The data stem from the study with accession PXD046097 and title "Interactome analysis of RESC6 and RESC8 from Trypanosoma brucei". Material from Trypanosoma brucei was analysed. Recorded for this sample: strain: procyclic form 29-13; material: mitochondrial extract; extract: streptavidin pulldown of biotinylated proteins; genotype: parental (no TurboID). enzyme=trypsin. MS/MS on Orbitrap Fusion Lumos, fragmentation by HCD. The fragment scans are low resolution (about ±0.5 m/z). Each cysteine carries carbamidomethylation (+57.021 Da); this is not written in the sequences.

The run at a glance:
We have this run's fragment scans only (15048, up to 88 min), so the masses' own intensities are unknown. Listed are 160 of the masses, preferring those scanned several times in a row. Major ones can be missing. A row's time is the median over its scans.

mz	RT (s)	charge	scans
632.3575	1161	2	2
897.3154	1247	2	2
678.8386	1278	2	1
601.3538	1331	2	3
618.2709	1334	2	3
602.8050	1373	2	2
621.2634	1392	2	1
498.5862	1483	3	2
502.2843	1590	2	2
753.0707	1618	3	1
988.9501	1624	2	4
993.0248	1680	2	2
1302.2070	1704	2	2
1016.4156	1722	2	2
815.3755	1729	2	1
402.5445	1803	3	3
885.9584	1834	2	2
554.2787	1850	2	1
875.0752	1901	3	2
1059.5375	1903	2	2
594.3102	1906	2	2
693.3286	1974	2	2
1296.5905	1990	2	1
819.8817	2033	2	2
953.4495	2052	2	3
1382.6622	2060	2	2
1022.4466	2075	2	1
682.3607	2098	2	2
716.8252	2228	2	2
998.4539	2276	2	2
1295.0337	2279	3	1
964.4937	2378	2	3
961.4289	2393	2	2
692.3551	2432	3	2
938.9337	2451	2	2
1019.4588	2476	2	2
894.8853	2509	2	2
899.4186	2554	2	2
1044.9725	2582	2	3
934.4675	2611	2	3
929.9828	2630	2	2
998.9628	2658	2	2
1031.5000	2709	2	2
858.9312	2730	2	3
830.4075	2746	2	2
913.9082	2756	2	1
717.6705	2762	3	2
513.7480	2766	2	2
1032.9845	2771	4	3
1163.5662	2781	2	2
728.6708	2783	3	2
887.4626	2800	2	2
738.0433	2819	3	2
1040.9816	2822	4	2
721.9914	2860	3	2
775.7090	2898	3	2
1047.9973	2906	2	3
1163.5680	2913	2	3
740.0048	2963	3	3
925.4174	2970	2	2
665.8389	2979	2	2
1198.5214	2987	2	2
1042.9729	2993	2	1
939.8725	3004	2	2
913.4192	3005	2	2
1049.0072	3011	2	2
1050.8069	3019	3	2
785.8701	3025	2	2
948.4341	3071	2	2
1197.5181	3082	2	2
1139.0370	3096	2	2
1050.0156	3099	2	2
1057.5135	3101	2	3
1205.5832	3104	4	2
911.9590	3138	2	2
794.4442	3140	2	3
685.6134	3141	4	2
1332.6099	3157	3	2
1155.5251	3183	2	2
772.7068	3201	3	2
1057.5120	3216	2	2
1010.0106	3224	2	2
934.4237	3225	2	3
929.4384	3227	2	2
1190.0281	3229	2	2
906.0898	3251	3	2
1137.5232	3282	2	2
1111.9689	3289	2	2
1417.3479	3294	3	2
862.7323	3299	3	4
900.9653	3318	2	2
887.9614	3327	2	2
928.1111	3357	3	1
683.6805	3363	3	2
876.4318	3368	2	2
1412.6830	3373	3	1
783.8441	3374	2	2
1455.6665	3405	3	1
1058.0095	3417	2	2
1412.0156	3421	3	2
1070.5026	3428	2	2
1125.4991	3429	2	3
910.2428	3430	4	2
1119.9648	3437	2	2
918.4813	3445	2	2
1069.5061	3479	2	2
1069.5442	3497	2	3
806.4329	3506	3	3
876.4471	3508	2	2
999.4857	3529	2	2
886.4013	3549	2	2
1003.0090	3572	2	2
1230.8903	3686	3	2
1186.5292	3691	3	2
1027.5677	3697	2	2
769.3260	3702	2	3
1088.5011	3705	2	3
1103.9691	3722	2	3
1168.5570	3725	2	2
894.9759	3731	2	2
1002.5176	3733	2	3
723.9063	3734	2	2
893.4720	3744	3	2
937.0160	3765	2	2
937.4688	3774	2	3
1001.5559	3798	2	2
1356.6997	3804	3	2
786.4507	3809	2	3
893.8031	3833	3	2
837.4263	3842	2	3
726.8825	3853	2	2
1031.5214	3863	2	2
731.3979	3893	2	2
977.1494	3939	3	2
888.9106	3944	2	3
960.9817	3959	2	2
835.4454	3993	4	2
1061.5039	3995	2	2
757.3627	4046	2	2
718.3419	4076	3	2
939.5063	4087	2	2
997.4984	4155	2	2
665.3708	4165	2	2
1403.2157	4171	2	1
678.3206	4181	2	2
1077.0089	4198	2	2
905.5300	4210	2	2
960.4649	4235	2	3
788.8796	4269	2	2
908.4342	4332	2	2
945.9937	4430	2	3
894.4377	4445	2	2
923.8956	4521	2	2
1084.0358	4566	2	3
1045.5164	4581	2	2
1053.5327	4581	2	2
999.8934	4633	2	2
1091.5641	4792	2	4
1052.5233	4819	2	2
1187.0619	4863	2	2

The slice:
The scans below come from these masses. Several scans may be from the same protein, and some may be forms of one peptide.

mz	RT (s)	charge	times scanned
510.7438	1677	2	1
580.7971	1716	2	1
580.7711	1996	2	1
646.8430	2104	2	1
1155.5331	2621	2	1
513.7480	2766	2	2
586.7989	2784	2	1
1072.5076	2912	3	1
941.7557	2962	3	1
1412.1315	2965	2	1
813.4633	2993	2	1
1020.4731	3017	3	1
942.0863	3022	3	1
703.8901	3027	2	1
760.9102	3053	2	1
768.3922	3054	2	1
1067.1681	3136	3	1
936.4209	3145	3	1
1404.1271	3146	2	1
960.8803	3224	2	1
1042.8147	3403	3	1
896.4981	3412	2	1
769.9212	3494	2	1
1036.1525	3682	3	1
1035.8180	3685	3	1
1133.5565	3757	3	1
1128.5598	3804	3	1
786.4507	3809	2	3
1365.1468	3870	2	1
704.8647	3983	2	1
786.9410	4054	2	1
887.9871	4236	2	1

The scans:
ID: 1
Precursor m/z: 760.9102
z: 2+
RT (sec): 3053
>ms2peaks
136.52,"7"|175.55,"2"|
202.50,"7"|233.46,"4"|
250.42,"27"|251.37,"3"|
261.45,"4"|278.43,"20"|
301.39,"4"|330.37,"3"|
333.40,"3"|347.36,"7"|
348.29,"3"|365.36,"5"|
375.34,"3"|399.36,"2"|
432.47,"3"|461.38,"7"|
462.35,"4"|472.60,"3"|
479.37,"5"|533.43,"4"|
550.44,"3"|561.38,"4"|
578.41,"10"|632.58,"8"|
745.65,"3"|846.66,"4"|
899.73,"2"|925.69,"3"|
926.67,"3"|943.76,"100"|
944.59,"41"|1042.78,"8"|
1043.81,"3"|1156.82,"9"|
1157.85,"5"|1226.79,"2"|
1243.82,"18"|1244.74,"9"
What each peak is: 333.40 (y3 +TGR) | 432.47 (y4 +V) | 632.58 (y6 +SI) | 745.65 (y7 +I) | 846.66 (y8 +T) | 943.76 (y9 +P) | 472.60 (y9(2+)) | 1042.78 (y10 +V) | 1156.82 (y11 +N) | 1243.82 (y12 +S) | 278.43 (b2 +NY) | 365.36 (b3 +S) | 479.37 (b4 +N) | 578.41 (b5 +V) | 925.69 (y9-H2O) | 926.67 (y9-NH3) | 1226.79 (y12-NH3) | 347.36 (b3-H2O) | 461.38 (b4-H2O) | 561.38 (b5-NH3) | 250.42 (a2) | 550.44 (a5) | 944.59 (y9 M+1) | 1043.81 (y10 M+1) | 1157.85 (y11 M+1) | 1244.74 (y12 M+1)
Top candidate: NYSNVPTISIVTGR [confident, 99%]
From: Acetyl-CoA carboxylase, putative (Tb08.10K10.720, Q57YR7)

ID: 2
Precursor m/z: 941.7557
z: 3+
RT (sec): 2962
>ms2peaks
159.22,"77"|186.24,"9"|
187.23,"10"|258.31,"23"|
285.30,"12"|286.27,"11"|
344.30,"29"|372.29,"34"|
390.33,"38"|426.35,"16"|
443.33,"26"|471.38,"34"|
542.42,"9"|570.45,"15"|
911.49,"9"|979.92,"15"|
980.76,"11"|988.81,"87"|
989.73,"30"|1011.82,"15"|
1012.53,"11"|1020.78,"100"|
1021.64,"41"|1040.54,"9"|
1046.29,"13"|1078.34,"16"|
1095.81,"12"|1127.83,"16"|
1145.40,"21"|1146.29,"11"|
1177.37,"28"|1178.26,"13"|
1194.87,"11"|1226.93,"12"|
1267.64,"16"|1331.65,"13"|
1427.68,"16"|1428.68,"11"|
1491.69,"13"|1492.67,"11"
What each peak is: 390.33 (y4) | 1331.65 (y12) | 1491.69 (y13 +C) | 1020.78 (y18(2+)) | 1078.34 (y19(2+) +D) | 1127.83 (y20(2+) +V) | 1177.37 (y21(2+) +V) | 1226.93 (y22(2+) +V) | 186.24 (b3 +GGA) | 372.29 (b4 +W) | 471.38 (b5 +V) | 570.45 (b6 +V) | 344.30 (a4) | 443.33 (a5) | 542.42 (a6) | 159.22 (immonium W) | 1492.67 (y13 M+1)
Top candidate: GGAWVVVDPSINHCGAVEM(+15.99)YCDGSAR [probable, 90%]
From: Acetyl-CoA carboxylase, putative (Tb08.10K10.720, Q57YR7)

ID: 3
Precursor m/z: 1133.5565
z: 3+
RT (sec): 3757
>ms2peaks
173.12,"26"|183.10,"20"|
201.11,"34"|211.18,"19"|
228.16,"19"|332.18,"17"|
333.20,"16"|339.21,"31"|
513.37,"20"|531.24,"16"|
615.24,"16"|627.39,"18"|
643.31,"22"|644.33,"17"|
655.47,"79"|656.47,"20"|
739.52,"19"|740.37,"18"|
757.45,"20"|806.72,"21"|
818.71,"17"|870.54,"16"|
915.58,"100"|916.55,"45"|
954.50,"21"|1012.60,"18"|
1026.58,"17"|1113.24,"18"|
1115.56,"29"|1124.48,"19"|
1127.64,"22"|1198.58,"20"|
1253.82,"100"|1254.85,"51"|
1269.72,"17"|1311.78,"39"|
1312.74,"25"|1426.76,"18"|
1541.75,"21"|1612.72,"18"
What each peak is: nothing assigned
Top candidate: none found

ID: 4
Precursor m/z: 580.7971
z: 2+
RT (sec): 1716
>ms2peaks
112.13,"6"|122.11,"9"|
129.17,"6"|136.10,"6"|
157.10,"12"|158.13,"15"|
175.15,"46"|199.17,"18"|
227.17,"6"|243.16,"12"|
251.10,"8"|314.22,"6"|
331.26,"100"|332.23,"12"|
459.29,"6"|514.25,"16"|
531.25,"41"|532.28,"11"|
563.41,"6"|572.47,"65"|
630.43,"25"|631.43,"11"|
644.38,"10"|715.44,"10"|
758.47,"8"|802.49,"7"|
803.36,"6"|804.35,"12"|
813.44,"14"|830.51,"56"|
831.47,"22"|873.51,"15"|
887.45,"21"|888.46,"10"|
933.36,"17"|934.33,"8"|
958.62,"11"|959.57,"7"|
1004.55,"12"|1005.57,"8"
What each peak is: 175.15 (y1 +R) | 630.43 (y6) | 873.51 (y9 +AGD) | 1004.55 (y10 +M) | 531.25 (b5) | 644.38 (b6 +L) | 715.44 (b7 +A) | 830.51 (b8 +D) | 887.45 (b9 +G) | 157.10 (y1-H2O) | 158.13 (y1-NH3) | 314.22 (y3-NH3) | 514.25 (b5-NH3) | 813.44 (b8-NH3) | 129.17 (a1) | 331.26 (y3 or a3) | 532.28 (b5 M+1) | 631.43 (y6 M+1) | 831.47 (b8 M+1) | 888.46 (b9 M+1) | 1005.57 (y10 M+1)
Top candidate: RMAGDLADGVR [confident, 99%]
From: Acetyl-CoA carboxylase, putative (Tb08.10K10.720, Q57YR7)

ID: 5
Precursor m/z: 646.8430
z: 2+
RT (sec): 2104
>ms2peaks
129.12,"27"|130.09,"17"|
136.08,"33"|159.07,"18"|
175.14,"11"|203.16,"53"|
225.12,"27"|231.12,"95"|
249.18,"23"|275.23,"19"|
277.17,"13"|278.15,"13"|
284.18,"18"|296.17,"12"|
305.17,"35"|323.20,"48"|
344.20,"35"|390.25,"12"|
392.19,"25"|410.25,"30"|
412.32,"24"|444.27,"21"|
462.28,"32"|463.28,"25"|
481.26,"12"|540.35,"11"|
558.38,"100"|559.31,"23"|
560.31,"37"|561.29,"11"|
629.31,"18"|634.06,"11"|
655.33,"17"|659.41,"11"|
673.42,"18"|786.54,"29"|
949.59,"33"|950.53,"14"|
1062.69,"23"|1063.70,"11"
What each peak is: 275.23 (y2 +KK) | 390.25 (y3 +D) | 558.38 (y5 +PA) | 673.42 (y6 +D) | 786.54 (y7 +L) | 949.59 (y8 +Y) | 1062.69 (y9 +L) | 231.12 (b2 +TE) | 344.20 (b3 +L) | 129.12 (y1-H2O) | 444.27 (y4-NH3) | 540.35 (y5-H2O) | 655.33 (y6-H2O) | 203.16 (a2) | 136.08 (immonium Y) | 559.31 (y5 M+1) | 950.53 (y8 M+1) | 1063.70 (y9 M+1)
Top candidate: TELYLDPADKK [confident, 99%]
From: Acetyl-CoA carboxylase, putative (Tb08.10K10.720, Q57YR7)

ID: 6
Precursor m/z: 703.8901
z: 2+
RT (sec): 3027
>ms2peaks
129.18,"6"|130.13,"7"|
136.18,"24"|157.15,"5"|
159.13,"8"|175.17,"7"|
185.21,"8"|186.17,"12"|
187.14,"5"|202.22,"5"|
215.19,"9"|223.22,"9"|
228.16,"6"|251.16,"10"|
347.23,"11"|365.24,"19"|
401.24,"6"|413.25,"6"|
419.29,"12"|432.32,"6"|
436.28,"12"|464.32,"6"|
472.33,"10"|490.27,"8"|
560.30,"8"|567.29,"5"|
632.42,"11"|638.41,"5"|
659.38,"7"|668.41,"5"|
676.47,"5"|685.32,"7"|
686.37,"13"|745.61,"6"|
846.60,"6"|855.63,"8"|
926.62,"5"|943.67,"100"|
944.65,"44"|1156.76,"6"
Relative to scan 1, this peptide measures about 114.04 Da lighter. Recurring here: scan 1's y4, y6, y7, y8, y9, y9(2+) and y11. Shifted by that mass: that scan's b3 to 251.16 (b2 here), b4 to 365.24 (b3 here), b5 to 464.32 (b4 here).
What each peak is: 175.17 (y1 +R) | 432.32 (y4 +VTG) | 632.42 (y6 +SI) | 745.61 (y7 +I) | 846.60 (y8 +T) | 943.67 (y9 +P) | 472.33 (y9(2+)) | 1156.76 (y11 +NV) | 251.16 (b2 +YS) | 365.24 (b3 +N) | 464.32 (b4 +V) | 157.15 (y1-H2O) | 215.19 (y2-NH3) | 926.62 (y9-NH3) | 347.23 (b3-H2O) | 223.22 (a2) | 436.28 (a4) | 944.65 (y9 M+1)
Top candidate: YSNVPTISIVTGR [confident, 99%]
From: Acetyl-CoA carboxylase, putative (Tb08.10K10.720, Q57YR7)

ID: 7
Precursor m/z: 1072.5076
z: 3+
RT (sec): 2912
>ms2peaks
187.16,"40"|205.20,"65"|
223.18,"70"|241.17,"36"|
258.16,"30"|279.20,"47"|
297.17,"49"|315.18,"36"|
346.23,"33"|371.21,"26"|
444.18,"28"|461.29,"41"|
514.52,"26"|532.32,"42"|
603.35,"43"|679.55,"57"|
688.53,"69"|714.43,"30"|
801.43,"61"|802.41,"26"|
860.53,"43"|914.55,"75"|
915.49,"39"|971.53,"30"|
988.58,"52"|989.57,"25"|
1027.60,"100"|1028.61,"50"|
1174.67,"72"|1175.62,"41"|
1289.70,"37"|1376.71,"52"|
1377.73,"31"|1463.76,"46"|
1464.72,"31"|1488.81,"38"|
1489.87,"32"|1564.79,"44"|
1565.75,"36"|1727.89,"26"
What each peak is: 346.23 (y3 +AQK) | 461.29 (y4 +D) | 532.32 (y5 +A) | 603.35 (y6 +A) | 860.53 (y8 +EQ) | 988.58 (y9 +Q) | 1289.70 (y12 +DSV) | 1376.71 (y13 +S) | 1463.76 (y14 +S) | 1564.79 (y15 +T) | 1727.89 (y16 +Y) | 279.20 (b5(2+)) | 801.43 (b7 +ED) | 914.55 (b8 +I) | 1027.60 (b9 +L) | 514.52 (b9(2+)) | 688.53 (b12(2+) +M(+15.99)NS) | 1488.81 (b13 +L) | 258.16 (y2-NH3) | 444.18 (y4-NH3) | 714.43 (y7-NH3) | 971.53 (y9-NH3) | 1174.67 (y11 or b10) | 802.41 (b7 M+1) | 915.49 (b8 M+1) | 989.57 (y9 M+1) | 1028.61 (b9 M+1) | 1377.73 (y13 M+1) | 1464.72 (y14 M+1) | 1489.87 (b13 M+1) | 1565.75 (y15 M+1)
Top candidate: RAQNSEDILM(+15.99)NSLYTSSDSVQEQAADAQK [confident, 99%]
From: Acetyl-CoA carboxylase, putative (Tb08.10K10.720, Q57YR7)

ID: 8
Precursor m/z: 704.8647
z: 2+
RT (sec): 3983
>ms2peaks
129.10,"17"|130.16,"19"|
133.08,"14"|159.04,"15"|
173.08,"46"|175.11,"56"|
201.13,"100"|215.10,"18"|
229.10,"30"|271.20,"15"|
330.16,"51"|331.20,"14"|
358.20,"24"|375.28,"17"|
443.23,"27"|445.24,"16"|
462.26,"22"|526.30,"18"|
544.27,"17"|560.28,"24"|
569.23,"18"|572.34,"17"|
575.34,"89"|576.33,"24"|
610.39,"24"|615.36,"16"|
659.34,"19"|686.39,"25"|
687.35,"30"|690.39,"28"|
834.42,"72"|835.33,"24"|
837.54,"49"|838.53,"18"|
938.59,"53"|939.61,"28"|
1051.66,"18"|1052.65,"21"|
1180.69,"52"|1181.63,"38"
What each peak is: nothing assigned
Top candidate: not identified

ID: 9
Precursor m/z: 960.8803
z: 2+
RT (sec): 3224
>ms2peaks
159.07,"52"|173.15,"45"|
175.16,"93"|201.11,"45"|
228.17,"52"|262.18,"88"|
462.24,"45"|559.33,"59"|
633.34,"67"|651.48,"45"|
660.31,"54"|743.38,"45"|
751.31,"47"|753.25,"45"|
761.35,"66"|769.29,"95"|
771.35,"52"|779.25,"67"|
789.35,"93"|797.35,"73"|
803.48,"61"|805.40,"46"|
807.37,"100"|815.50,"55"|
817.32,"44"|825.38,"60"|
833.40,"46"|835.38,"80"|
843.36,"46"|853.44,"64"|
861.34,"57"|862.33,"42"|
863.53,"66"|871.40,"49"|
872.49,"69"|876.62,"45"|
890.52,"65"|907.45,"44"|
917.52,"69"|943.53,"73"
What each peak is: nothing assigned
Top candidate: none found

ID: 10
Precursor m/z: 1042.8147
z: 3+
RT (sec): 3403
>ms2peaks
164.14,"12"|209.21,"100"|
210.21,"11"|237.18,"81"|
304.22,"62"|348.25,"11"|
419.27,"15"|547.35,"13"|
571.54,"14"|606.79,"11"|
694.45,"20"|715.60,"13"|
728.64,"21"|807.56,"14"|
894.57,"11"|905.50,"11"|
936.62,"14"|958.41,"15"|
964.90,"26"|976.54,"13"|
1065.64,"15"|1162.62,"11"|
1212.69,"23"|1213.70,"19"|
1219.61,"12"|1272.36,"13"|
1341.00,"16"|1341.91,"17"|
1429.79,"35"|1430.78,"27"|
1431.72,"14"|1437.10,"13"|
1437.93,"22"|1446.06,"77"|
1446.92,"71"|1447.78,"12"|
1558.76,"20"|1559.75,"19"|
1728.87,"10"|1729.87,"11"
What each peak is: 304.22 (y2 +ER) | 419.27 (y3 +D) | 547.35 (y4 +K) | 694.45 (y5 +F) | 807.56 (y6 +L) | 936.62 (y7 +E) | 1065.64 (y8 +E) | 1429.79 (y11 +GCF) | 715.60 (y11(2+)) | 1558.76 (y12 +E) | 1728.87 (y14 +GL) | 1272.36 (y22(2+)) | 1341.00 (y23(2+) +H) | 1446.06 (y25(2+) +PL) | 237.18 (b2 +HV) | 571.54 (b10(2+)) | 728.64 (b14(2+)) | 209.21 (a2) | 606.79 (b11(2+) or y9(2+)) | 1212.69 (y9 or b11) | 1430.78 (y11 M+1) | 1559.75 (y12 M+1) | 1729.87 (y14 M+1)
Top candidate: HVPLHGEQNEAGEGLEGCFEELFKDER [confident, 99%]
From: Acetyl-CoA carboxylase, putative (Tb08.10K10.720, Q57YR7)

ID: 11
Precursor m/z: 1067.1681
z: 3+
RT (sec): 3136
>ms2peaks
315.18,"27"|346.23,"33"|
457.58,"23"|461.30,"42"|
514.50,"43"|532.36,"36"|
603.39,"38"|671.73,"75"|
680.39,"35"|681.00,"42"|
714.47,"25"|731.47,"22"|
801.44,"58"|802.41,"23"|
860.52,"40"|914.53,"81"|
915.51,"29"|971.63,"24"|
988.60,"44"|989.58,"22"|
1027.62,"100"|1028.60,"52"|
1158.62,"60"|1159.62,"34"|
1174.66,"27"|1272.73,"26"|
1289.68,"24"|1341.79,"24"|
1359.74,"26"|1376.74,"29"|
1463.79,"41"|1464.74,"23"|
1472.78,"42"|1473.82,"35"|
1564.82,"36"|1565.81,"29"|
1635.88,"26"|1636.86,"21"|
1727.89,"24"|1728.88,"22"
Compared with scan 7, this peptide measures about 16.02 Da lighter. Recurring here: scan 7's y6, y8, y9, y12, y13, y14, y15 and y16. Moved by the same mass, divided by the ion's charge: that scan's b12(2+) to 680.39, b13 to 1472.78.
What each peak is: 346.23 (y3 +AQK) | 461.30 (y4 +D) | 532.36 (y5 +A) | 603.39 (y6 +A) | 731.47 (y7 +Q) | 860.52 (y8 +E) | 988.60 (y9 +Q) | 1174.66 (y11 +SV) | 1289.68 (y12 +D) | 1376.74 (y13 +S) | 1463.79 (y14 +S) | 1564.82 (y15 +T) | 1727.89 (y16 +Y) | 801.44 (b7) | 914.53 (b8 +I) | 1027.62 (b9 +L) | 514.50 (b9(2+)) | 1158.62 (b10 +M) | 1272.73 (b11 +N) | 1359.74 (b12 +S) | 680.39 (b12(2+)) | 1472.78 (b13 +L) | 1635.88 (b14 +Y) | 714.47 (y7-NH3) | 1341.79 (b12-H2O) | 802.41 (b7 M+1) | 915.51 (b8 M+1) | 989.58 (y9 M+1) | 1028.60 (b9 M+1) | 1159.62 (b10 M+1) | 1464.74 (y14 M+1) | 1473.82 (b13 M+1) | 1565.81 (y15 M+1) | 1636.86 (b14 M+1) | 1728.88 (y16 M+1)
Top candidate: RAQNSEDILMNSLYTSSDSVQEQAADAQK [confident, 99%]
From: Acetyl-CoA carboxylase, putative (Tb08.10K10.720, Q57YR7)

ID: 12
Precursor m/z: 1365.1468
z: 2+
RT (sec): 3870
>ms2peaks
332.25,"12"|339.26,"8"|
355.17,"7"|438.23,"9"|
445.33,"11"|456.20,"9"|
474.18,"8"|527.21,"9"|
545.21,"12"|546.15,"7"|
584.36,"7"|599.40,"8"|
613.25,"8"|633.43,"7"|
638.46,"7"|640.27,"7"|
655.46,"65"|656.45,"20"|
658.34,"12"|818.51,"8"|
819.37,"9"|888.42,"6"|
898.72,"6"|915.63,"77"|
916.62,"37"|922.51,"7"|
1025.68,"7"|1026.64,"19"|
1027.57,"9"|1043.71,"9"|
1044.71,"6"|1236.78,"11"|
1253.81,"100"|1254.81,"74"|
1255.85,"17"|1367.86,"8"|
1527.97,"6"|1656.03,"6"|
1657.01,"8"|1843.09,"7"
What each peak is: 332.25 (y3 +NAK) | 445.33 (y4 +L) | 655.46 (y6 +PL) | 818.51 (y7 +Y) | 915.63 (y8 +P) | 1043.71 (y9 +Q) | 1253.81 (y11 +PL) | 1656.03 (y14 +ECI) | 474.18 (b5) | 545.21 (b6 +A) | 658.34 (b7 +I) | 888.42 (b9 +DD) | 638.46 (y6-NH3) | 1025.68 (y9-H2O) | 1026.64 (y9-NH3) | 1236.78 (y11-NH3) | 456.20 (b5-H2O) | 527.21 (b6-H2O) | 640.27 (b7-H2O) | 656.45 (y6 M+1) | 916.62 (y8 M+1) | 1027.57 (y9-NH3 M+1) | 1044.71 (y9 M+1) | 1254.81 (y11 M+1) | 1657.01 (y14 M+1)
Top candidate: GDEGDAIDDGEECIPLQPYPLLNAK [confident, 99%]
From: Acetyl-CoA carboxylase, putative (Tb08.10K10.720, Q57YR7)

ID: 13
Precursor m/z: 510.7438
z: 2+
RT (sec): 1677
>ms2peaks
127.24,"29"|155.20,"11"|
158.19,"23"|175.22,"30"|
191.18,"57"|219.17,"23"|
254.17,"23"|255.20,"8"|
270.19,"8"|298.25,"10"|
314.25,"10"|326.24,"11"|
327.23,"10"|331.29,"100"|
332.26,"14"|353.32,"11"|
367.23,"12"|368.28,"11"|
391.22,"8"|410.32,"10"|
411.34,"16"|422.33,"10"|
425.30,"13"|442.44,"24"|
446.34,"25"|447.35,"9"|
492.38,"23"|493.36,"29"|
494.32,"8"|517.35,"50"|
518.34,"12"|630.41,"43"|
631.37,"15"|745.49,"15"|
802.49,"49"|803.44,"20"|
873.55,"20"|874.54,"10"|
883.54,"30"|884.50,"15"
Against scan 4, the neutral mass is about 140.11 Da lighter. The peaks in common include that scan's y1, y6 and y9. Shifted by that mass: that scan's b5 to 391.22 (b4 here).
What each peak is: 175.22 (y1 +R) | 331.29 (y3 +GV) | 446.34 (y4 +D) | 517.35 (y5 +A) | 630.41 (y6 +L) | 745.49 (y7 +D) | 802.49 (y8 +G) | 873.55 (y9 +A) | 219.17 (b2 +M(+15.99)A) | 391.22 (b4 +GD) | 158.19 (y1-NH3) | 314.25 (y3-NH3) | 191.18 (a2) | 447.35 (y4 M+1) | 518.34 (y5 M+1) | 631.37 (y6 M+1) | 803.44 (y8 M+1) | 874.54 (y9 M+1)
Top candidate: M(+15.99)AGDLADGVR [confident, 99%]
From: Acetyl-CoA carboxylase, putative (Tb08.10K10.720, Q57YR7)

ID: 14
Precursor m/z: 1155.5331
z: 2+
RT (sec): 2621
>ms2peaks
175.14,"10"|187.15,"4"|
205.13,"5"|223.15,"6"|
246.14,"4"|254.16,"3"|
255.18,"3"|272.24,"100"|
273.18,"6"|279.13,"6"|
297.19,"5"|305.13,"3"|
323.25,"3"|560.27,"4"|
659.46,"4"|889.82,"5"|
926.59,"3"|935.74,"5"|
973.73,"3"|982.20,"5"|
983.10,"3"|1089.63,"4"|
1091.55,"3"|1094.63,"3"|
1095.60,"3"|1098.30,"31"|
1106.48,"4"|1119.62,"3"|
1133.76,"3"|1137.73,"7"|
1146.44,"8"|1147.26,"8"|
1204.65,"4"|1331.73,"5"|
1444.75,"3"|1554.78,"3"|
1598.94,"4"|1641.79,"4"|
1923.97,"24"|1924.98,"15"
What each peak is: 175.14 (y1 +R) | 272.24 (y2 +P) | 1106.48 (y10) | 1598.94 (y14) | 935.74 (y16(2+) +RD) | 1098.30 (y19(2+) +PID) | 1204.65 (b10) | 1923.97 (b17) | 254.16 (y2-H2O) | 255.18 (y2-NH3) | 926.59 (y16-H2O(2+)) | 1924.98 (b17 M+1)
Top candidate: DPIDRDVTYEPSGVESYDPR [probable, 90%]
From: Acetyl-CoA carboxylase, putative (Tb08.10K10.720, Q57YR7)

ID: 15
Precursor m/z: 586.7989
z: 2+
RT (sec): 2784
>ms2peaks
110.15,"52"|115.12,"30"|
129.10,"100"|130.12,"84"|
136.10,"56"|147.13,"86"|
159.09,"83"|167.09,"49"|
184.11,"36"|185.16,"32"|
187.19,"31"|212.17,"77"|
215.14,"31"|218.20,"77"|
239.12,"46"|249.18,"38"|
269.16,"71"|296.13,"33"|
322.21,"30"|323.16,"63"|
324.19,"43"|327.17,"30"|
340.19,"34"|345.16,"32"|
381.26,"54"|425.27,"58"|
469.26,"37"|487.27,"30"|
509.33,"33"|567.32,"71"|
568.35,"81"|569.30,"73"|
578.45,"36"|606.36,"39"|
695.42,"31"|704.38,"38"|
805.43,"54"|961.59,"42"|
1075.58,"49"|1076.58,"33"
What each peak is: 147.13 (y1 +K) | 218.20 (y2 +A) | 381.26 (y3 +Y) | 567.32 (y4 +W) | 704.38 (y5 +H) | 805.43 (y6 +T) | 961.59 (y8 +GV) | 1075.58 (y9 +N) | 212.17 (b2 +PN) | 269.16 (b3 +G) | 469.26 (b5 +VT) | 606.36 (b6 +H) | 129.10 (y1-H2O) | 184.11 (a2) | 110.15 (immonium H) | 136.10 (immonium Y) | 159.09 (immonium W) | 1076.58 (y9 M+1)
Top candidate: PNGVTHWYAK [confident, 99%]
From: Acetyl-CoA carboxylase, putative (Tb08.10K10.720, Q57YR7)

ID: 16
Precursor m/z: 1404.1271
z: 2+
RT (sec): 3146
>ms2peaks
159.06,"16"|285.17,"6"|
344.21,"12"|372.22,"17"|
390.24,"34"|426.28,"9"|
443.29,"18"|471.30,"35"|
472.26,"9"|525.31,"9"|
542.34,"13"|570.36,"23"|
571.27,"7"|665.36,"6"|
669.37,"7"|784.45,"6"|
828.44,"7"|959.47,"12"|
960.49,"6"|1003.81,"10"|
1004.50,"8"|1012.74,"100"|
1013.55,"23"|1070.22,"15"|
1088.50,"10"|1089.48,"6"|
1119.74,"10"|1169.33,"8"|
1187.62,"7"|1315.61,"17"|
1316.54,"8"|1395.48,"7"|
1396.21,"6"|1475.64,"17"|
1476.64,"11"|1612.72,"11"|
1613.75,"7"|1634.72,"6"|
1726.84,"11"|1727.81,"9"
Compared with scan 2, this peptide measures about 16.01 Da lighter. The peaks in common include scan 2's b4, b5, b6 and y4. Shifted by that mass, divided by the ion's charge: that scan's y12 to 1315.61, y13 to 1475.64, y18(2+) to 1012.74, y19(2+) to 1070.22, y20(2+) to 1119.74.
What each peak is: 390.24 (y4) | 665.36 (y6 +CD) | 828.44 (y7 +Y) | 959.47 (y8 +M) | 1088.50 (y9 +E) | 1187.62 (y10 +V) | 1315.61 (y12 +GA) | 1475.64 (y13 +C) | 1612.72 (y14 +H) | 1726.84 (y15 +N) | 1012.74 (y18(2+) +PSI) | 1070.22 (y19(2+) +D) | 1119.74 (y20(2+) +V) | 1169.33 (y21(2+) +V) | 372.22 (b4) | 471.30 (b5 +V) | 570.36 (b6 +V) | 669.37 (b7 +V) | 784.45 (b8 +D) | 344.21 (a4) | 443.29 (a5) | 542.34 (a6) | 159.06 (immonium W) | 472.26 (b5 M+1) | 571.27 (b6 M+1) | 960.49 (y8 M+1) | 1089.48 (y9 M+1) | 1316.54 (y12 M+1) | 1476.64 (y13 M+1) | 1613.75 (y14 M+1) | 1727.81 (y15 M+1)
Top candidate: GGAWVVVDPSINHCGAVEMYCDGSAR [confident, 99%]
From: Acetyl-CoA carboxylase, putative (Tb08.10K10.720, Q57YR7)

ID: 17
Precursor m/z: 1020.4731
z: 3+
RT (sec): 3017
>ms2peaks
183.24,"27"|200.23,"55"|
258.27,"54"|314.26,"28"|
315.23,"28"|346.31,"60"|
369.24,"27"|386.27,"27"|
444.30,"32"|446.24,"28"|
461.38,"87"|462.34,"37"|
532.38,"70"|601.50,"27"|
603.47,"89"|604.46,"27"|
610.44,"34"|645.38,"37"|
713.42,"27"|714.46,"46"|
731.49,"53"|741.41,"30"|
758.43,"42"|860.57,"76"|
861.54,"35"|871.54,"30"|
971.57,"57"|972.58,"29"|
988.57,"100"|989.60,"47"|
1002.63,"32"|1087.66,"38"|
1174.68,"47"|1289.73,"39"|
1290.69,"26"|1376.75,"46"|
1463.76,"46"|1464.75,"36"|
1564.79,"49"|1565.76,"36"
Against scan 7, the neutral mass is about 156.10 Da lighter. Shared peaks include scan 7's y5, y6, y8, y9, y12, y13, y14 and y15. Moved by the same mass: scan 7's b7 to 645.38 (b6 here), b8 to 758.43 (b7 here), b9 to 871.54 (b8 here).
What each peak is: 346.31 (y3 +AQK) | 461.38 (y4 +D) | 532.38 (y5 +A) | 603.47 (y6 +A) | 731.49 (y7 +Q) | 860.57 (y8 +E) | 988.57 (y9 +Q) | 1087.66 (y10 +V) | 1174.68 (y11 +S) | 1289.73 (y12 +D) | 1376.75 (y13 +S) | 1463.76 (y14 +S) | 1564.79 (y15 +T) | 200.23 (b2 +AQ) | 314.26 (b3 +N) | 645.38 (b6 +SED) | 758.43 (b7 +I) | 871.54 (b8 +L) | 258.27 (y2-NH3) | 444.30 (y4-NH3) | 713.42 (y7-H2O) | 714.46 (y7-NH3) | 971.57 (y9-NH3) | 183.24 (b2-NH3) | 741.41 (b7-NH3) | 601.50 (b11-H2O(2+)) | 462.34 (y4 M+1) | 604.46 (y6 M+1) | 861.54 (y8 M+1) | 972.58 (y9-NH3 M+1) | 989.60 (y9 M+1) | 1290.69 (y12 M+1) | 1464.75 (y14 M+1) | 1565.76 (y15 M+1)
Top candidate: AQNSEDILM(+15.99)NSLYTSSDSVQEQAADAQK [confident, 99%]
From: Acetyl-CoA carboxylase, putative (Tb08.10K10.720, Q57YR7)

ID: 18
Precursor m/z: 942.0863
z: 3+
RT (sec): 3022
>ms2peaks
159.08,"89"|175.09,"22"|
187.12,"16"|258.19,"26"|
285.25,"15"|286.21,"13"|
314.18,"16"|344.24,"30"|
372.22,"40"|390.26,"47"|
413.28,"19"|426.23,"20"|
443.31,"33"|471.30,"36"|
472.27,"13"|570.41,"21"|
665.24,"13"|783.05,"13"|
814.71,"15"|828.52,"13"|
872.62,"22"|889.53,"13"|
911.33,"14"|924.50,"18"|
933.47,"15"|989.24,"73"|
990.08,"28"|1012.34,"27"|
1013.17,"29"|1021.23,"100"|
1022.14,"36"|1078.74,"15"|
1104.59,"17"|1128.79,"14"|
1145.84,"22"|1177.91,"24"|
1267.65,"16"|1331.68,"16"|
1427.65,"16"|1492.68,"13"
What each peak is: 175.09 (y1 +R) | 390.26 (y4 +GSA) | 665.24 (y6 +CD) | 828.52 (y7 +Y) | 1104.59 (y9 +EM(+15.99)) | 1331.68 (y12 +GAV) | 814.71 (y14(2+) +HC) | 872.62 (y15(2+) +N(+0.98)) | 1021.23 (y18(2+) +PSI) | 1078.74 (y19(2+) +D) | 1177.91 (y21(2+) +VV) | 372.22 (b4) | 471.30 (b5 +V) | 570.41 (b6 +V) | 344.24 (a4) | 443.31 (a5) | 159.08 (immonium W) | 472.27 (b5 M+1)
Top candidate: GGAWVVVDPSIN(+0.98)HCGAVEM(+15.99)YCDGSAR [possible, 45%]; or GGAWVVVDPSINHCGAVEM(+15.99)YCDGSAR isolated at M+1 [possible, 40%]
Deamidation and a 13C precursor both add about 1 Da.
From: Acetyl-CoA carboxylase, putative (Tb08.10K10.720, Q57YR7)

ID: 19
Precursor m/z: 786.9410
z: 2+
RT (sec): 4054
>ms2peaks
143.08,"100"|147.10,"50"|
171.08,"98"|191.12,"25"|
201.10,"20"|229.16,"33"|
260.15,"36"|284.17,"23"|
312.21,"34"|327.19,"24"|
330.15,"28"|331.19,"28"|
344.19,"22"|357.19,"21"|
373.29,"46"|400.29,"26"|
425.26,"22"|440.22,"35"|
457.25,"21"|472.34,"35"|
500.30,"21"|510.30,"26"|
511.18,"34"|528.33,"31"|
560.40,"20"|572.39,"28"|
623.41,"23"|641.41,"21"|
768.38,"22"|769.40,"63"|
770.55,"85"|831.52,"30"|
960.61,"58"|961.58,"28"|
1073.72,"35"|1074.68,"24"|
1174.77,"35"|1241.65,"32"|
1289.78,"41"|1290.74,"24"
What each peak is: 147.10 (y1 +K) | 260.15 (y2 +L) | 373.29 (y3 +L) | 472.34 (y4 +V) | 831.52 (y7 +NNM) | 960.61 (y8 +E) | 1073.72 (y9 +L) | 1174.77 (y10 +T) | 1289.78 (y11 +N(+0.98)) | 171.08 (b2 +AV) | 284.17 (b3 +L) | 500.30 (b5 +N(+0.98)T) | 143.08 (a2) | 961.58 (y8 M+1) | 1074.68 (y9 M+1) | 1290.74 (y11 M+1)
Top candidate: AVLN(+0.98)TLENNMVLLK [confident, 99%]
From: Acetyl-CoA carboxylase, putative (Tb08.10K10.720, Q57YR7)

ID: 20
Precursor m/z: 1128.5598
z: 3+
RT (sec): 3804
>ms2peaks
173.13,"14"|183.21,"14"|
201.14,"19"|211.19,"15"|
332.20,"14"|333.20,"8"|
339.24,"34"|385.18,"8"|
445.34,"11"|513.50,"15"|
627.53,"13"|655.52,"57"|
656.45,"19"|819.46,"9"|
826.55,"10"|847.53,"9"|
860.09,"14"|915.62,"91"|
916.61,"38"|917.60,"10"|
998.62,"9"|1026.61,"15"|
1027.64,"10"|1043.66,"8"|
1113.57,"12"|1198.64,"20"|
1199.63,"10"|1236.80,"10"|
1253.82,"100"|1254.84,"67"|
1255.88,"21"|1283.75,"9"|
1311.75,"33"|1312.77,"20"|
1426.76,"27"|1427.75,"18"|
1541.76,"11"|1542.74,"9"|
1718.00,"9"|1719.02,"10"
What each peak is: 332.20 (y3 +NAK) | 445.34 (y4 +L) | 655.52 (y6 +PL) | 915.62 (y8 +PY) | 1043.66 (y9 +Q) | 1253.82 (y11 +PL) | 627.53 (y11(2+)) | 201.14 (b2 +SL) | 826.55 (b8) | 1198.64 (b12) | 1311.75 (b13 +I) | 1426.76 (b14 +D) | 1541.76 (b15 +D) | 1026.61 (y9-NH3) | 1236.80 (y11-NH3) | 183.21 (b2-H2O) | 173.13 (a2) | 916.61 (y8 M+1) | 1027.64 (y9-NH3 M+1) | 1199.63 (b12 M+1) | 1254.84 (y11 M+1) | 1312.77 (b13 M+1) | 1427.75 (b14 M+1) | 1542.74 (b15 M+1)
Top candidate: SLLPSRGDEGDAIDDGEECIPLQPYPLLNAK isolated at M+1 [probable, 90%]
From: Acetyl-CoA carboxylase, putative (Tb08.10K10.720, Q57YR7)

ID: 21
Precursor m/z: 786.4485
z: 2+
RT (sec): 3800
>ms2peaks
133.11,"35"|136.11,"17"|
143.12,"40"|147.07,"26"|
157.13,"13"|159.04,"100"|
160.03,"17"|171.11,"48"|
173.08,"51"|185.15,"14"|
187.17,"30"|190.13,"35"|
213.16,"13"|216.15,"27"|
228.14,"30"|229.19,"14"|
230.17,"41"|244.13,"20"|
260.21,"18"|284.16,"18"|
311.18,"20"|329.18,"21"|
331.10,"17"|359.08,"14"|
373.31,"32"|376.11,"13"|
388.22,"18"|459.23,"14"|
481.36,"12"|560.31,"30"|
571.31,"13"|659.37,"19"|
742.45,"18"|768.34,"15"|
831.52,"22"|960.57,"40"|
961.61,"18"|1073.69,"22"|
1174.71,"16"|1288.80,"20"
Compared with scan 19, this peptide measures about 0.99 Da lighter. Recurring here: scan 19's b3, y1, y2, y3, y7, y8, y9 and y10.
What each peak is: 147.07 (y1 +K) | 260.21 (y2 +L) | 373.31 (y3 +L) | 831.52 (y7) | 960.57 (y8 +E) | 1073.69 (y9 +L) | 1174.71 (y10 +T) | 1288.80 (y11 +N) | 171.11 (b2 +AV) | 284.16 (b3 +L) | 481.36 (b5-H2O) | 143.12 (a2) | 961.61 (y8 M+1)
Top candidate: AVLNTLENNMVLLK [confident, 99%]
From: Acetyl-CoA carboxylase, putative (Tb08.10K10.720, Q57YR7)

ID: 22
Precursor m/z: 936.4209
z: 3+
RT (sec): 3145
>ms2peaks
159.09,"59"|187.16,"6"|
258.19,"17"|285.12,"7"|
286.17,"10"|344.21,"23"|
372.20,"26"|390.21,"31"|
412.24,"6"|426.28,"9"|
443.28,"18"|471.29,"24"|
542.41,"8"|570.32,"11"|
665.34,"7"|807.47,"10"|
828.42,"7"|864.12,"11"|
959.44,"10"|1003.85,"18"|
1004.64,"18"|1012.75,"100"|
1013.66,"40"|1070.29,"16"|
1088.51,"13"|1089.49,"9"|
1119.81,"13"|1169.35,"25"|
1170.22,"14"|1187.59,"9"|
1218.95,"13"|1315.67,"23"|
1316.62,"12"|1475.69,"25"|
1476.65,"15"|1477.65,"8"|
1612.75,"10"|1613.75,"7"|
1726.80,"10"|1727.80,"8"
Same neutral mass as scan 16, at another charge and at about the same time. Shared peaks include scan 16's y12, y13, y14, y15, y18(2+), y19(2+), y20(2+) and y21(2+).
What each peak is: 390.21 (y4) | 665.34 (y6 +CD) | 828.42 (y7 +Y) | 959.44 (y8 +M) | 1088.51 (y9 +E) | 1187.59 (y10 +V) | 1315.67 (y12 +GA) | 1475.69 (y13 +C) | 1612.75 (y14 +H) | 1726.80 (y15 +N) | 864.12 (y15(2+)) | 1012.75 (y18(2+) +PSI) | 1070.29 (y19(2+) +D) | 1119.81 (y20(2+) +V) | 1169.35 (y21(2+) +V) | 1218.95 (y22(2+) +V) | 372.20 (b4) | 471.29 (b5 +V) | 570.32 (b6 +V) | 344.21 (a4) | 443.28 (a5) | 542.41 (a6) | 1003.85 (y18-H2O(2+) or y18-NH3(2+)) | 159.09 (immonium W) | 1089.49 (y9 M+1) | 1316.62 (y12 M+1) | 1476.65 (y13 M+1) | 1613.75 (y14 M+1) | 1727.80 (y15 M+1)
Top candidate: GGAWVVVDPSINHCGAVEMYCDGSAR [confident, 99%]
From: Acetyl-CoA carboxylase, putative (Tb08.10K10.720, Q57YR7)

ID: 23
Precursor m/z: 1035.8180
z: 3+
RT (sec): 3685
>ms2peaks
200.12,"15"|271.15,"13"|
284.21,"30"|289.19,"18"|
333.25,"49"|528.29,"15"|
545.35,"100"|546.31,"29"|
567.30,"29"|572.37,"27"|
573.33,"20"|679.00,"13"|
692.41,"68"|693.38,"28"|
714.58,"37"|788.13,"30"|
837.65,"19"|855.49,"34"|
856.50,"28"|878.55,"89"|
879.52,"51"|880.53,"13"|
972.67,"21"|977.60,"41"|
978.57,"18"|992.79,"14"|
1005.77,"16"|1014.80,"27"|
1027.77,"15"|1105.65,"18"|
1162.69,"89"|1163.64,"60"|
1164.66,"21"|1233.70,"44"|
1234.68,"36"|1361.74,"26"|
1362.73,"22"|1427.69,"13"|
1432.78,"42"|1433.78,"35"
What each peak is: 333.25 (y3 +SAR) | 545.35 (y5 +PD) | 692.41 (y6 +F) | 878.55 (y7 +W) | 977.60 (y8 +V) | 1105.65 (y9 +Q) | 1162.69 (y10 +G) | 1233.70 (y11 +A) | 1361.74 (y12 +Q) | 1432.78 (y13 +A) | 289.19 (b2 +CK) | 572.37 (b5 +PAD) | 855.49 (b8 +PAD) | 679.00 (b13(2+)) | 1427.69 (b14 +A) | 714.58 (b14(2+)) | 788.13 (b15(2+) +F) | 837.65 (b16(2+) +V) | 972.67 (b19(2+) +AQA) | 528.29 (y5-NH3) | 271.15 (b2-H2O) | 546.31 (y5 M+1) | 693.38 (y6 M+1) | 879.52 (y7 M+1) | 978.57 (y8 M+1) | 1163.64 (y10 M+1) | 1234.68 (y11 M+1) | 1362.73 (y12 M+1) | 1433.78 (y13 M+1)
Top candidate: CKPADPADPTSSEAFVAQAGQVWFPDSAR [confident, 99%]
From: Acetyl-CoA carboxylase, putative (Tb08.10K10.720, Q57YR7)

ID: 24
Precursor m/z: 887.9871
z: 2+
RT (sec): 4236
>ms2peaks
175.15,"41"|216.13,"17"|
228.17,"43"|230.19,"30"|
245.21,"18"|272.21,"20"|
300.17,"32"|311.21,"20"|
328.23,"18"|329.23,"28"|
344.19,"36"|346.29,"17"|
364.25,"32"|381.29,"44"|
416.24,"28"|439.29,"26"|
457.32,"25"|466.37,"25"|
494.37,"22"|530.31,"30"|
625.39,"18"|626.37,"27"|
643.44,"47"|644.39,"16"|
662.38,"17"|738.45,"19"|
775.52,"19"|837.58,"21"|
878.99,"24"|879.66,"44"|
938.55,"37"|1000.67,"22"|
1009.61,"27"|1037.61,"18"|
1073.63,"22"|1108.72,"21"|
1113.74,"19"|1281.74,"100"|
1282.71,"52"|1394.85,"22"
What each peak is: 175.15 (y1 +R) | 662.38 (y7) | 775.52 (y8 +I) | 938.55 (y9 +Y) | 1037.61 (y10 +V) | 1281.74 (y12 +PF) | 1394.85 (y13 +I) | 381.29 (b3 +(-17.03)-QLR) | 494.37 (b4 +I) | 738.45 (b6 +PF) | 837.58 (b7 +V) | 1000.67 (b8 +Y) | 1113.74 (b9 +I) | 228.17 (y2-H2O) | 364.25 (b3-NH3) | 466.37 (a4) | 878.99 (parent-H2O(2+)) | 1282.71 (y12 M+1)
Top candidate: (-17.03)-QLRIPFVYISANSGAR [probable, 90%]
From: Acetyl-CoA carboxylase, putative (Tb08.10K10.720, Q57YR7)

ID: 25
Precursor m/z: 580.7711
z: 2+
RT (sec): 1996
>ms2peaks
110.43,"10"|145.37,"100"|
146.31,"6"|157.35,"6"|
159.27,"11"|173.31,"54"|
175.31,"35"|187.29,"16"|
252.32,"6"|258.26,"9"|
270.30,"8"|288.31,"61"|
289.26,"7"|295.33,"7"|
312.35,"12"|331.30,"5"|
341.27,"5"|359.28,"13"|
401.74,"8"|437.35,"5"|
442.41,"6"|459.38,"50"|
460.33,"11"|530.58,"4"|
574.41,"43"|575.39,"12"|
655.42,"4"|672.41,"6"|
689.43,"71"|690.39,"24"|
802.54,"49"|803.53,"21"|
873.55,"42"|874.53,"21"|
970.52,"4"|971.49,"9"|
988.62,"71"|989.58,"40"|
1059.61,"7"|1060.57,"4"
What each peak is: 175.31 (y1 +R) | 312.35 (y2 +H) | 459.38 (y3 +F) | 574.41 (y4 +D) | 689.43 (y5 +D) | 802.54 (y6 +L) | 401.74 (y6(2+)) | 873.55 (y7 +A) | 437.35 (y7(2+)) | 988.62 (y8 +D) | 1059.61 (y9 +A) | 530.58 (y9(2+)) | 173.31 (b2 +TA) | 288.31 (b3 +D) | 359.28 (b4 +A) | 157.35 (y1-H2O) | 295.33 (y2-NH3) | 442.41 (y3-NH3) | 672.41 (y5-NH3) | 970.52 (y8-H2O) | 971.49 (y8-NH3) | 270.30 (b3-H2O) | 341.27 (b4-H2O) | 145.37 (a2) | 331.30 (a4) | 460.33 (y3 M+1) | 575.39 (y4 M+1) | 690.39 (y5 M+1) | 803.53 (y6 M+1) | 874.53 (y7 M+1) | 989.58 (y8 M+1) | 1060.57 (y9 M+1)
Top candidate: TADALDDFHR [confident, 99%]
From: Acetyl-CoA carboxylase, putative (Tb08.10K10.720, Q57YR7)

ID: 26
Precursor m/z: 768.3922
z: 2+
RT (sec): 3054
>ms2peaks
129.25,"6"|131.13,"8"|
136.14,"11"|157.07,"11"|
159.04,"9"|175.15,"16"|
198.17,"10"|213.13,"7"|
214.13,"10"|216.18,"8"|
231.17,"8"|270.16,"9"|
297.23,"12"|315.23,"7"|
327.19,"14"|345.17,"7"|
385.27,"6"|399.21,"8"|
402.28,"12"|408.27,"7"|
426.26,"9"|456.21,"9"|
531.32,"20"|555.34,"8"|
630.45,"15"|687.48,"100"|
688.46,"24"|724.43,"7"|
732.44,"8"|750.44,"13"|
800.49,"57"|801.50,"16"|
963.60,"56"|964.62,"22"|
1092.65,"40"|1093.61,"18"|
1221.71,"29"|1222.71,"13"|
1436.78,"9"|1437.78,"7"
What each peak is: 175.15 (y1 +R) | 402.28 (y3 +NL) | 531.32 (y4 +E) | 630.45 (y5 +V) | 687.48 (y6 +G) | 800.49 (y7 +L) | 963.60 (y8 +Y) | 1092.65 (y9 +E) | 1221.71 (y10 +E) | 1436.78 (y13 +GGT) | 157.07 (b2 +VG) | 214.13 (b3 +G) | 315.23 (b4 +T) | 270.16 (y2-H2O) | 385.27 (y3-NH3) | 297.23 (b4-H2O) | 426.26 (b5-H2O) | 555.34 (b6-H2O) | 129.25 (a2) | 136.14 (immonium Y) | 688.46 (y6 M+1) | 801.50 (y7 M+1) | 964.62 (y8 M+1) | 1093.61 (y9 M+1) | 1222.71 (y10 M+1) | 1437.78 (y13 M+1)
Top candidate: VGGTEEYLGVENLR [confident, 99%]
From: Acetyl-CoA carboxylase, putative (Tb08.10K10.720, Q57YR7)

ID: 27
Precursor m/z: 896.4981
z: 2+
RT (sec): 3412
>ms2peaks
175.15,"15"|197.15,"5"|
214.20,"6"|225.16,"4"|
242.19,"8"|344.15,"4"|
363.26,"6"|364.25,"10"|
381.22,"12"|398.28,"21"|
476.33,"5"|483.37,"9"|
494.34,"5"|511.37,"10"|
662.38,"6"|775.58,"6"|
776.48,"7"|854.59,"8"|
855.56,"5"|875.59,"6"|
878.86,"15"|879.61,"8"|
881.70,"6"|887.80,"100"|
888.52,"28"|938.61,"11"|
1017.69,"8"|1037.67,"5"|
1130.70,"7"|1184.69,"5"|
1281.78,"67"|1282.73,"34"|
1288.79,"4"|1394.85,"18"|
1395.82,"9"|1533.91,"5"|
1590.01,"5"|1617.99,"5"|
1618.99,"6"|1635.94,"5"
Compared with scan 24, this peptide measures about 17.02 Da heavier. Recurring here: scan 24's y1, y7, y8, y9, y10, y12 and y13. Shifted by that mass: that scan's b3 to 398.28, b4 to 511.37, b7 to 854.59, b8 to 1017.69, b9 to 1130.70.
What each peak is: 175.15 (y1 +R) | 662.38 (y7) | 775.58 (y8 +I) | 938.61 (y9 +Y) | 1037.67 (y10 +V) | 1184.69 (y11 +F) | 1281.78 (y12 +P) | 1394.85 (y13 +I) | 242.19 (b2 +QL) | 398.28 (b3 +R) | 511.37 (b4 +I) | 854.59 (b7 +PFV) | 1017.69 (b8 +Y) | 1130.70 (b9 +I) | 1288.79 (b11 +SA) | 1617.99 (b15) | 1533.91 (y14-NH3) | 225.16 (b2-NH3) | 381.22 (b3-NH3) | 494.34 (b4-NH3) | 214.20 (a2) | 483.37 (a4) | 1590.01 (a15) | 887.80 (parent-H2O(2+)) | 855.56 (b7 M+1) | 1282.73 (y12 M+1) | 1395.82 (y13 M+1) | 1618.99 (b15 M+1)
Top candidate: QLRIPFVYISANSGAR [confident, 98%]
From: Acetyl-CoA carboxylase, putative (Tb08.10K10.720, Q57YR7)

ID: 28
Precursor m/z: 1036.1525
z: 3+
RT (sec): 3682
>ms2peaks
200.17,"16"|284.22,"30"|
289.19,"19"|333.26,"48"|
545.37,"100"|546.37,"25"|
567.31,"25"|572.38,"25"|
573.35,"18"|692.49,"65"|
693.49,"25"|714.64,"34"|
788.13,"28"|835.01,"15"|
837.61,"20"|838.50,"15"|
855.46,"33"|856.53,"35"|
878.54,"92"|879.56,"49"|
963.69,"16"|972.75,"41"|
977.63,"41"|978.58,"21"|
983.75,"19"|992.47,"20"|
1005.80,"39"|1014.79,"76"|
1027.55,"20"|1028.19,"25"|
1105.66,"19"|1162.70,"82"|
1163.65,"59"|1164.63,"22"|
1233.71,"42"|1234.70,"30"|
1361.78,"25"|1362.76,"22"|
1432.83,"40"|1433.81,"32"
What each peak is: 333.26 (y3 +SAR) | 545.37 (y5 +PD) | 692.49 (y6 +F) | 878.54 (y7 +W) | 977.63 (y8 +V) | 1105.66 (y9 +Q) | 1162.70 (y10 +G) | 1233.71 (y11 +A) | 1361.78 (y12 +Q) | 1432.83 (y13 +A) | 983.75 (y18(2+)) | 289.19 (b2 +CK) | 572.38 (b5 +PAD) | 855.46 (b8 +PAD) | 714.64 (b14(2+)) | 788.13 (b15(2+) +F) | 837.61 (b16(2+) +V) | 972.75 (b19(2+) +AQA) | 963.69 (b19-H2O(2+)) | 546.37 (y5 M+1) | 693.49 (y6 M+1) | 879.56 (y7 M+1) | 978.58 (y8 M+1) | 1163.65 (y10 M+1) | 1234.70 (y11 M+1) | 1362.76 (y12 M+1) | 1433.81 (y13 M+1)
Top candidate: CKPADPADPTSSEAFVAQAGQVWFPDSAR isolated at M+1 [likely, 75%]; or CKPADPADPTSSEAFVAQ(+0.98)AGQVWFPDSAR [unlikely, 10%]
Deamidation and a 13C precursor both add about 1 Da.
From: Acetyl-CoA carboxylase, putative (Tb08.10K10.720, Q57YR7), if the peptide is right

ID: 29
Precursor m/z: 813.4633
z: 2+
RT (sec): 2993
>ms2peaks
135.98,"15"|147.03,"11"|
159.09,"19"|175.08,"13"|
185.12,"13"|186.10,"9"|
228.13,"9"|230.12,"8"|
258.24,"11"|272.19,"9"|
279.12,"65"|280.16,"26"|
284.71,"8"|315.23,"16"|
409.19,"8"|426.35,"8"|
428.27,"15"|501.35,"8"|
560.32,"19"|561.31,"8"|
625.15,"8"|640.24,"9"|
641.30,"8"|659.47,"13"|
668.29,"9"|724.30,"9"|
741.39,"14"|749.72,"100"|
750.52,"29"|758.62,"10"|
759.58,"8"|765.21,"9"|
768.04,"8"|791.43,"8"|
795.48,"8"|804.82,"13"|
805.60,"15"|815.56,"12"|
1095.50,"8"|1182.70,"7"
What each peak is: 147.03 (y1 +K) | 501.35 (y4 +PTR) | 758.62 (y6 +TR) | 765.21 (y13(2+)) | 258.24 (b2 +PC) | 315.23 (b3 +G) | 428.27 (b4 +I) | 640.24 (b6 +VL) | 230.12 (a2) | 804.82 (parent-H2O(2+))
Top candidate: PCGIVLVETRPTRK [confident, 99%]
From: Acetyl-CoA carboxylase, putative (Tb08.10K10.720, Q57YR7)

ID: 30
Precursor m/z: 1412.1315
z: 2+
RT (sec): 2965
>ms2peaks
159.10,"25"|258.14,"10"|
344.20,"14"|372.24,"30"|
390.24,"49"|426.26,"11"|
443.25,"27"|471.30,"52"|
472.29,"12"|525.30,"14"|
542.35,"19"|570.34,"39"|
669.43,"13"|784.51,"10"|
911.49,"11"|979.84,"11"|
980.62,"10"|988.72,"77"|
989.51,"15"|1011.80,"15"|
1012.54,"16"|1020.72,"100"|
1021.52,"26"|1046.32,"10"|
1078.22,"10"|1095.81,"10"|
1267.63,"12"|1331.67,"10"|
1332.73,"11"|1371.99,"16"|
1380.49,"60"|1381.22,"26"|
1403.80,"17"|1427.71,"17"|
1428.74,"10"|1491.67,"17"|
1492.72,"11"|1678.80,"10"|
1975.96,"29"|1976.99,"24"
The same neutral mass as scan 2, in a different charge state and at about the same time. Recurring here: that scan's b4, b5, b6, y4, y12, y13, y18(2+) and y19(2+).
What each peak is: 390.24 (y4) | 1331.67 (y12) | 1491.67 (y13 +C) | 1020.72 (y18(2+)) | 1078.22 (y19(2+) +D) | 372.24 (b4) | 471.30 (b5 +V) | 570.34 (b6 +V) | 669.43 (b7 +V) | 784.51 (b8 +D) | 1332.73 (b13) | 344.20 (a4) | 443.25 (a5) | 542.35 (a6) | 159.10 (immonium W) | 472.29 (b5 M+1)
Top candidate: GGAWVVVDPSINHCGAVEM(+15.99)YCDGSAR [probable, 90%]
From: Acetyl-CoA carboxylase, putative (Tb08.10K10.720, Q57YR7)

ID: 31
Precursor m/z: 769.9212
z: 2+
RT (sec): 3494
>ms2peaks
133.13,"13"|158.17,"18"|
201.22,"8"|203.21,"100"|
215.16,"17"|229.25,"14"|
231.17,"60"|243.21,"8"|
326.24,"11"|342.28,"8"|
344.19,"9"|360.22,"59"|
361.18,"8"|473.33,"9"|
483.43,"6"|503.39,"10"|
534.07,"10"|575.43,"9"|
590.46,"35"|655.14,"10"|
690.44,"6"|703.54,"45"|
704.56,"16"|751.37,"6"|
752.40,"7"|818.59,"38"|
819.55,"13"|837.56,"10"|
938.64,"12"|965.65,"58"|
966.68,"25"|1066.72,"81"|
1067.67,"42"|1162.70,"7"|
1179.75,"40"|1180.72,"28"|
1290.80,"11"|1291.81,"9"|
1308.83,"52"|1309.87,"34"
What each peak is: 503.39 (y4) | 590.46 (y5 +S) | 703.54 (y6 +L) | 818.59 (y7 +D) | 965.65 (y8 +F) | 483.43 (y8(2+)) | 1066.72 (y9 +T) | 534.07 (y9(2+)) | 1179.75 (y10 +L) | 1308.83 (y11 +E) | 655.14 (y11(2+)) | 231.17 (b2 +MV) | 360.22 (b3 +E) | 473.33 (b4 +L) | 1162.70 (y10-NH3) | 1290.80 (y11-H2O) | 342.28 (b3-H2O) | 203.21 (a2) | 361.18 (b3 M+1) | 704.56 (y6 M+1) | 819.55 (y7 M+1) | 966.68 (y8 M+1) | 1067.67 (y9 M+1) | 1180.72 (y10 M+1) | 1309.87 (y11 M+1)
Top candidate: MVELTFDLSSLRK [confident, 99%]
From: Acetyl-CoA carboxylase, putative (Tb08.10K10.720, Q57YR7)

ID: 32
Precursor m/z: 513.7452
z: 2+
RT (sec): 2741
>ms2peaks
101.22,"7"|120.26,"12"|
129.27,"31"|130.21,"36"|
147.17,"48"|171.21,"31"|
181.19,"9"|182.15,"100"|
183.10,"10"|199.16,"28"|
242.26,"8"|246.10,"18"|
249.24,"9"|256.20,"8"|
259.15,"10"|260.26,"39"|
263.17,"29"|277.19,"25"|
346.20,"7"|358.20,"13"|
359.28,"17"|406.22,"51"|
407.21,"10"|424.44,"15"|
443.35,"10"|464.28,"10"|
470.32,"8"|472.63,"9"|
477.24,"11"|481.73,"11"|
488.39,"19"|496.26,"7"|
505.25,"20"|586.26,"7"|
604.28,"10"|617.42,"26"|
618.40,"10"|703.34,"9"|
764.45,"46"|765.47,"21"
What each peak is: 147.17 (y1 +K) | 260.26 (y2 +L) | 359.28 (y3 +V) | 488.39 (y4 +E) | 617.42 (y5 +E) | 764.45 (y6 +F) | 263.17 (b2 +DM(+15.99)) | 242.26 (y2-H2O) | 470.32 (y4-H2O) | 120.26 (immonium F) | 618.40 (y5 M+1) | 765.47 (y6 M+1)
Top candidate: DM(+15.99)FEEVLK [confident, 99%]
From: Acetyl-CoA carboxylase, putative (Tb08.10K10.720, Q57YR7)

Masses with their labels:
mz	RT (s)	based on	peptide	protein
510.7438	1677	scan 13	M(+15.99)AGDLADGVR	Tb08.10K10.720
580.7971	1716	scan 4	RMAGDLADGVR	Tb08.10K10.720
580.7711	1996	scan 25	TADALDDFHR	Tb08.10K10.720
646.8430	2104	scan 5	TELYLDPADKK	Tb08.10K10.720
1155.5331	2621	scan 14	DPIDRDVTYEPSGVESYDPR	Tb08.10K10.720
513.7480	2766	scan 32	DM(+15.99)FEEVLK	Tb08.10K10.720
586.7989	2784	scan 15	PNGVTHWYAK	Tb08.10K10.720
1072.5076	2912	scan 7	RAQNSEDILM(+15.99)NSLYTSSDSVQEQAADAQK	Tb08.10K10.720
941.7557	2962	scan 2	GGAWVVVDPSINHCGAVEM(+15.99)YCDGSAR	Tb08.10K10.720
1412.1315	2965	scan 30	GGAWVVVDPSINHCGAVEM(+15.99)YCDGSAR	Tb08.10K10.720
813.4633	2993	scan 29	PCGIVLVETRPTRK	Tb08.10K10.720
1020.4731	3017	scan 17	AQNSEDILM(+15.99)NSLYTSSDSVQEQAADAQK	Tb08.10K10.720
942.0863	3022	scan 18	GGAWVVVDPSIN(+0.98)HCGAVEM(+15.99)YCDGSAR (uncertain)	Tb08.10K10.720
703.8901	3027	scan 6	YSNVPTISIVTGR	Tb08.10K10.720
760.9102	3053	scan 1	NYSNVPTISIVTGR	Tb08.10K10.720
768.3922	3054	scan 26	VGGTEEYLGVENLR	Tb08.10K10.720
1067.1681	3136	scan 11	RAQNSEDILMNSLYTSSDSVQEQAADAQK	Tb08.10K10.720
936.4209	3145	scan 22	GGAWVVVDPSINHCGAVEMYCDGSAR	Tb08.10K10.720
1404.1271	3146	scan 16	GGAWVVVDPSINHCGAVEMYCDGSAR	Tb08.10K10.720
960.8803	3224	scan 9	unlabelled	-
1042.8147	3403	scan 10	HVPLHGEQNEAGEGLEGCFEELFKDER	Tb08.10K10.720
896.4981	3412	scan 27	QLRIPFVYISANSGAR	Tb08.10K10.720
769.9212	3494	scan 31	MVELTFDLSSLRK	Tb08.10K10.720
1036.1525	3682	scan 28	CKPADPADPTSSEAFVAQAGQVWFPDSAR isolated at M+1 (uncertain)	Tb08.10K10.720, if the peptide is right
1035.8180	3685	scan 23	CKPADPADPTSSEAFVAQAGQVWFPDSAR	Tb08.10K10.720
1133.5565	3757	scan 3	unlabelled	-
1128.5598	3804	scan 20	SLLPSRGDEGDAIDDGEECIPLQPYPLLNAK isolated at M+1	Tb08.10K10.720
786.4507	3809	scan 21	AVLNTLENNMVLLK	Tb08.10K10.720
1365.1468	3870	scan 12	GDEGDAIDDGEECIPLQPYPLLNAK	Tb08.10K10.720
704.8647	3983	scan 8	unlabelled	-
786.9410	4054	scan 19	AVLN(+0.98)TLENNMVLLK	Tb08.10K10.720
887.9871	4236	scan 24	(-17.03)-QLRIPFVYISANSGAR	Tb08.10K10.720

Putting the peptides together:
- Scans 1, 2, 4, 5, 6, 7, 10, 11, 12, 13, 14, 15, 16, 17, 18, 19, 20, 21, 22, 23, 24, 25, 26, 27, 29, 30, 31 and 32: 21 peptides of Acetyl-CoA carboxylase, putative (Tb08.10K10.720, Q57YR7). These scans cover residues 894-907, 1259-1271, 1337-1365, 1393-1423, 1475-1485, 1556-1571, 1638-1651, 1663-1676, 1730-1739, 1775-1794, 1834-1876, 1878-1887, 1907-1914, 1942-1967, 2073-2083 and 2140-2166 of its 2181 residues. Scan 28 may belong here too.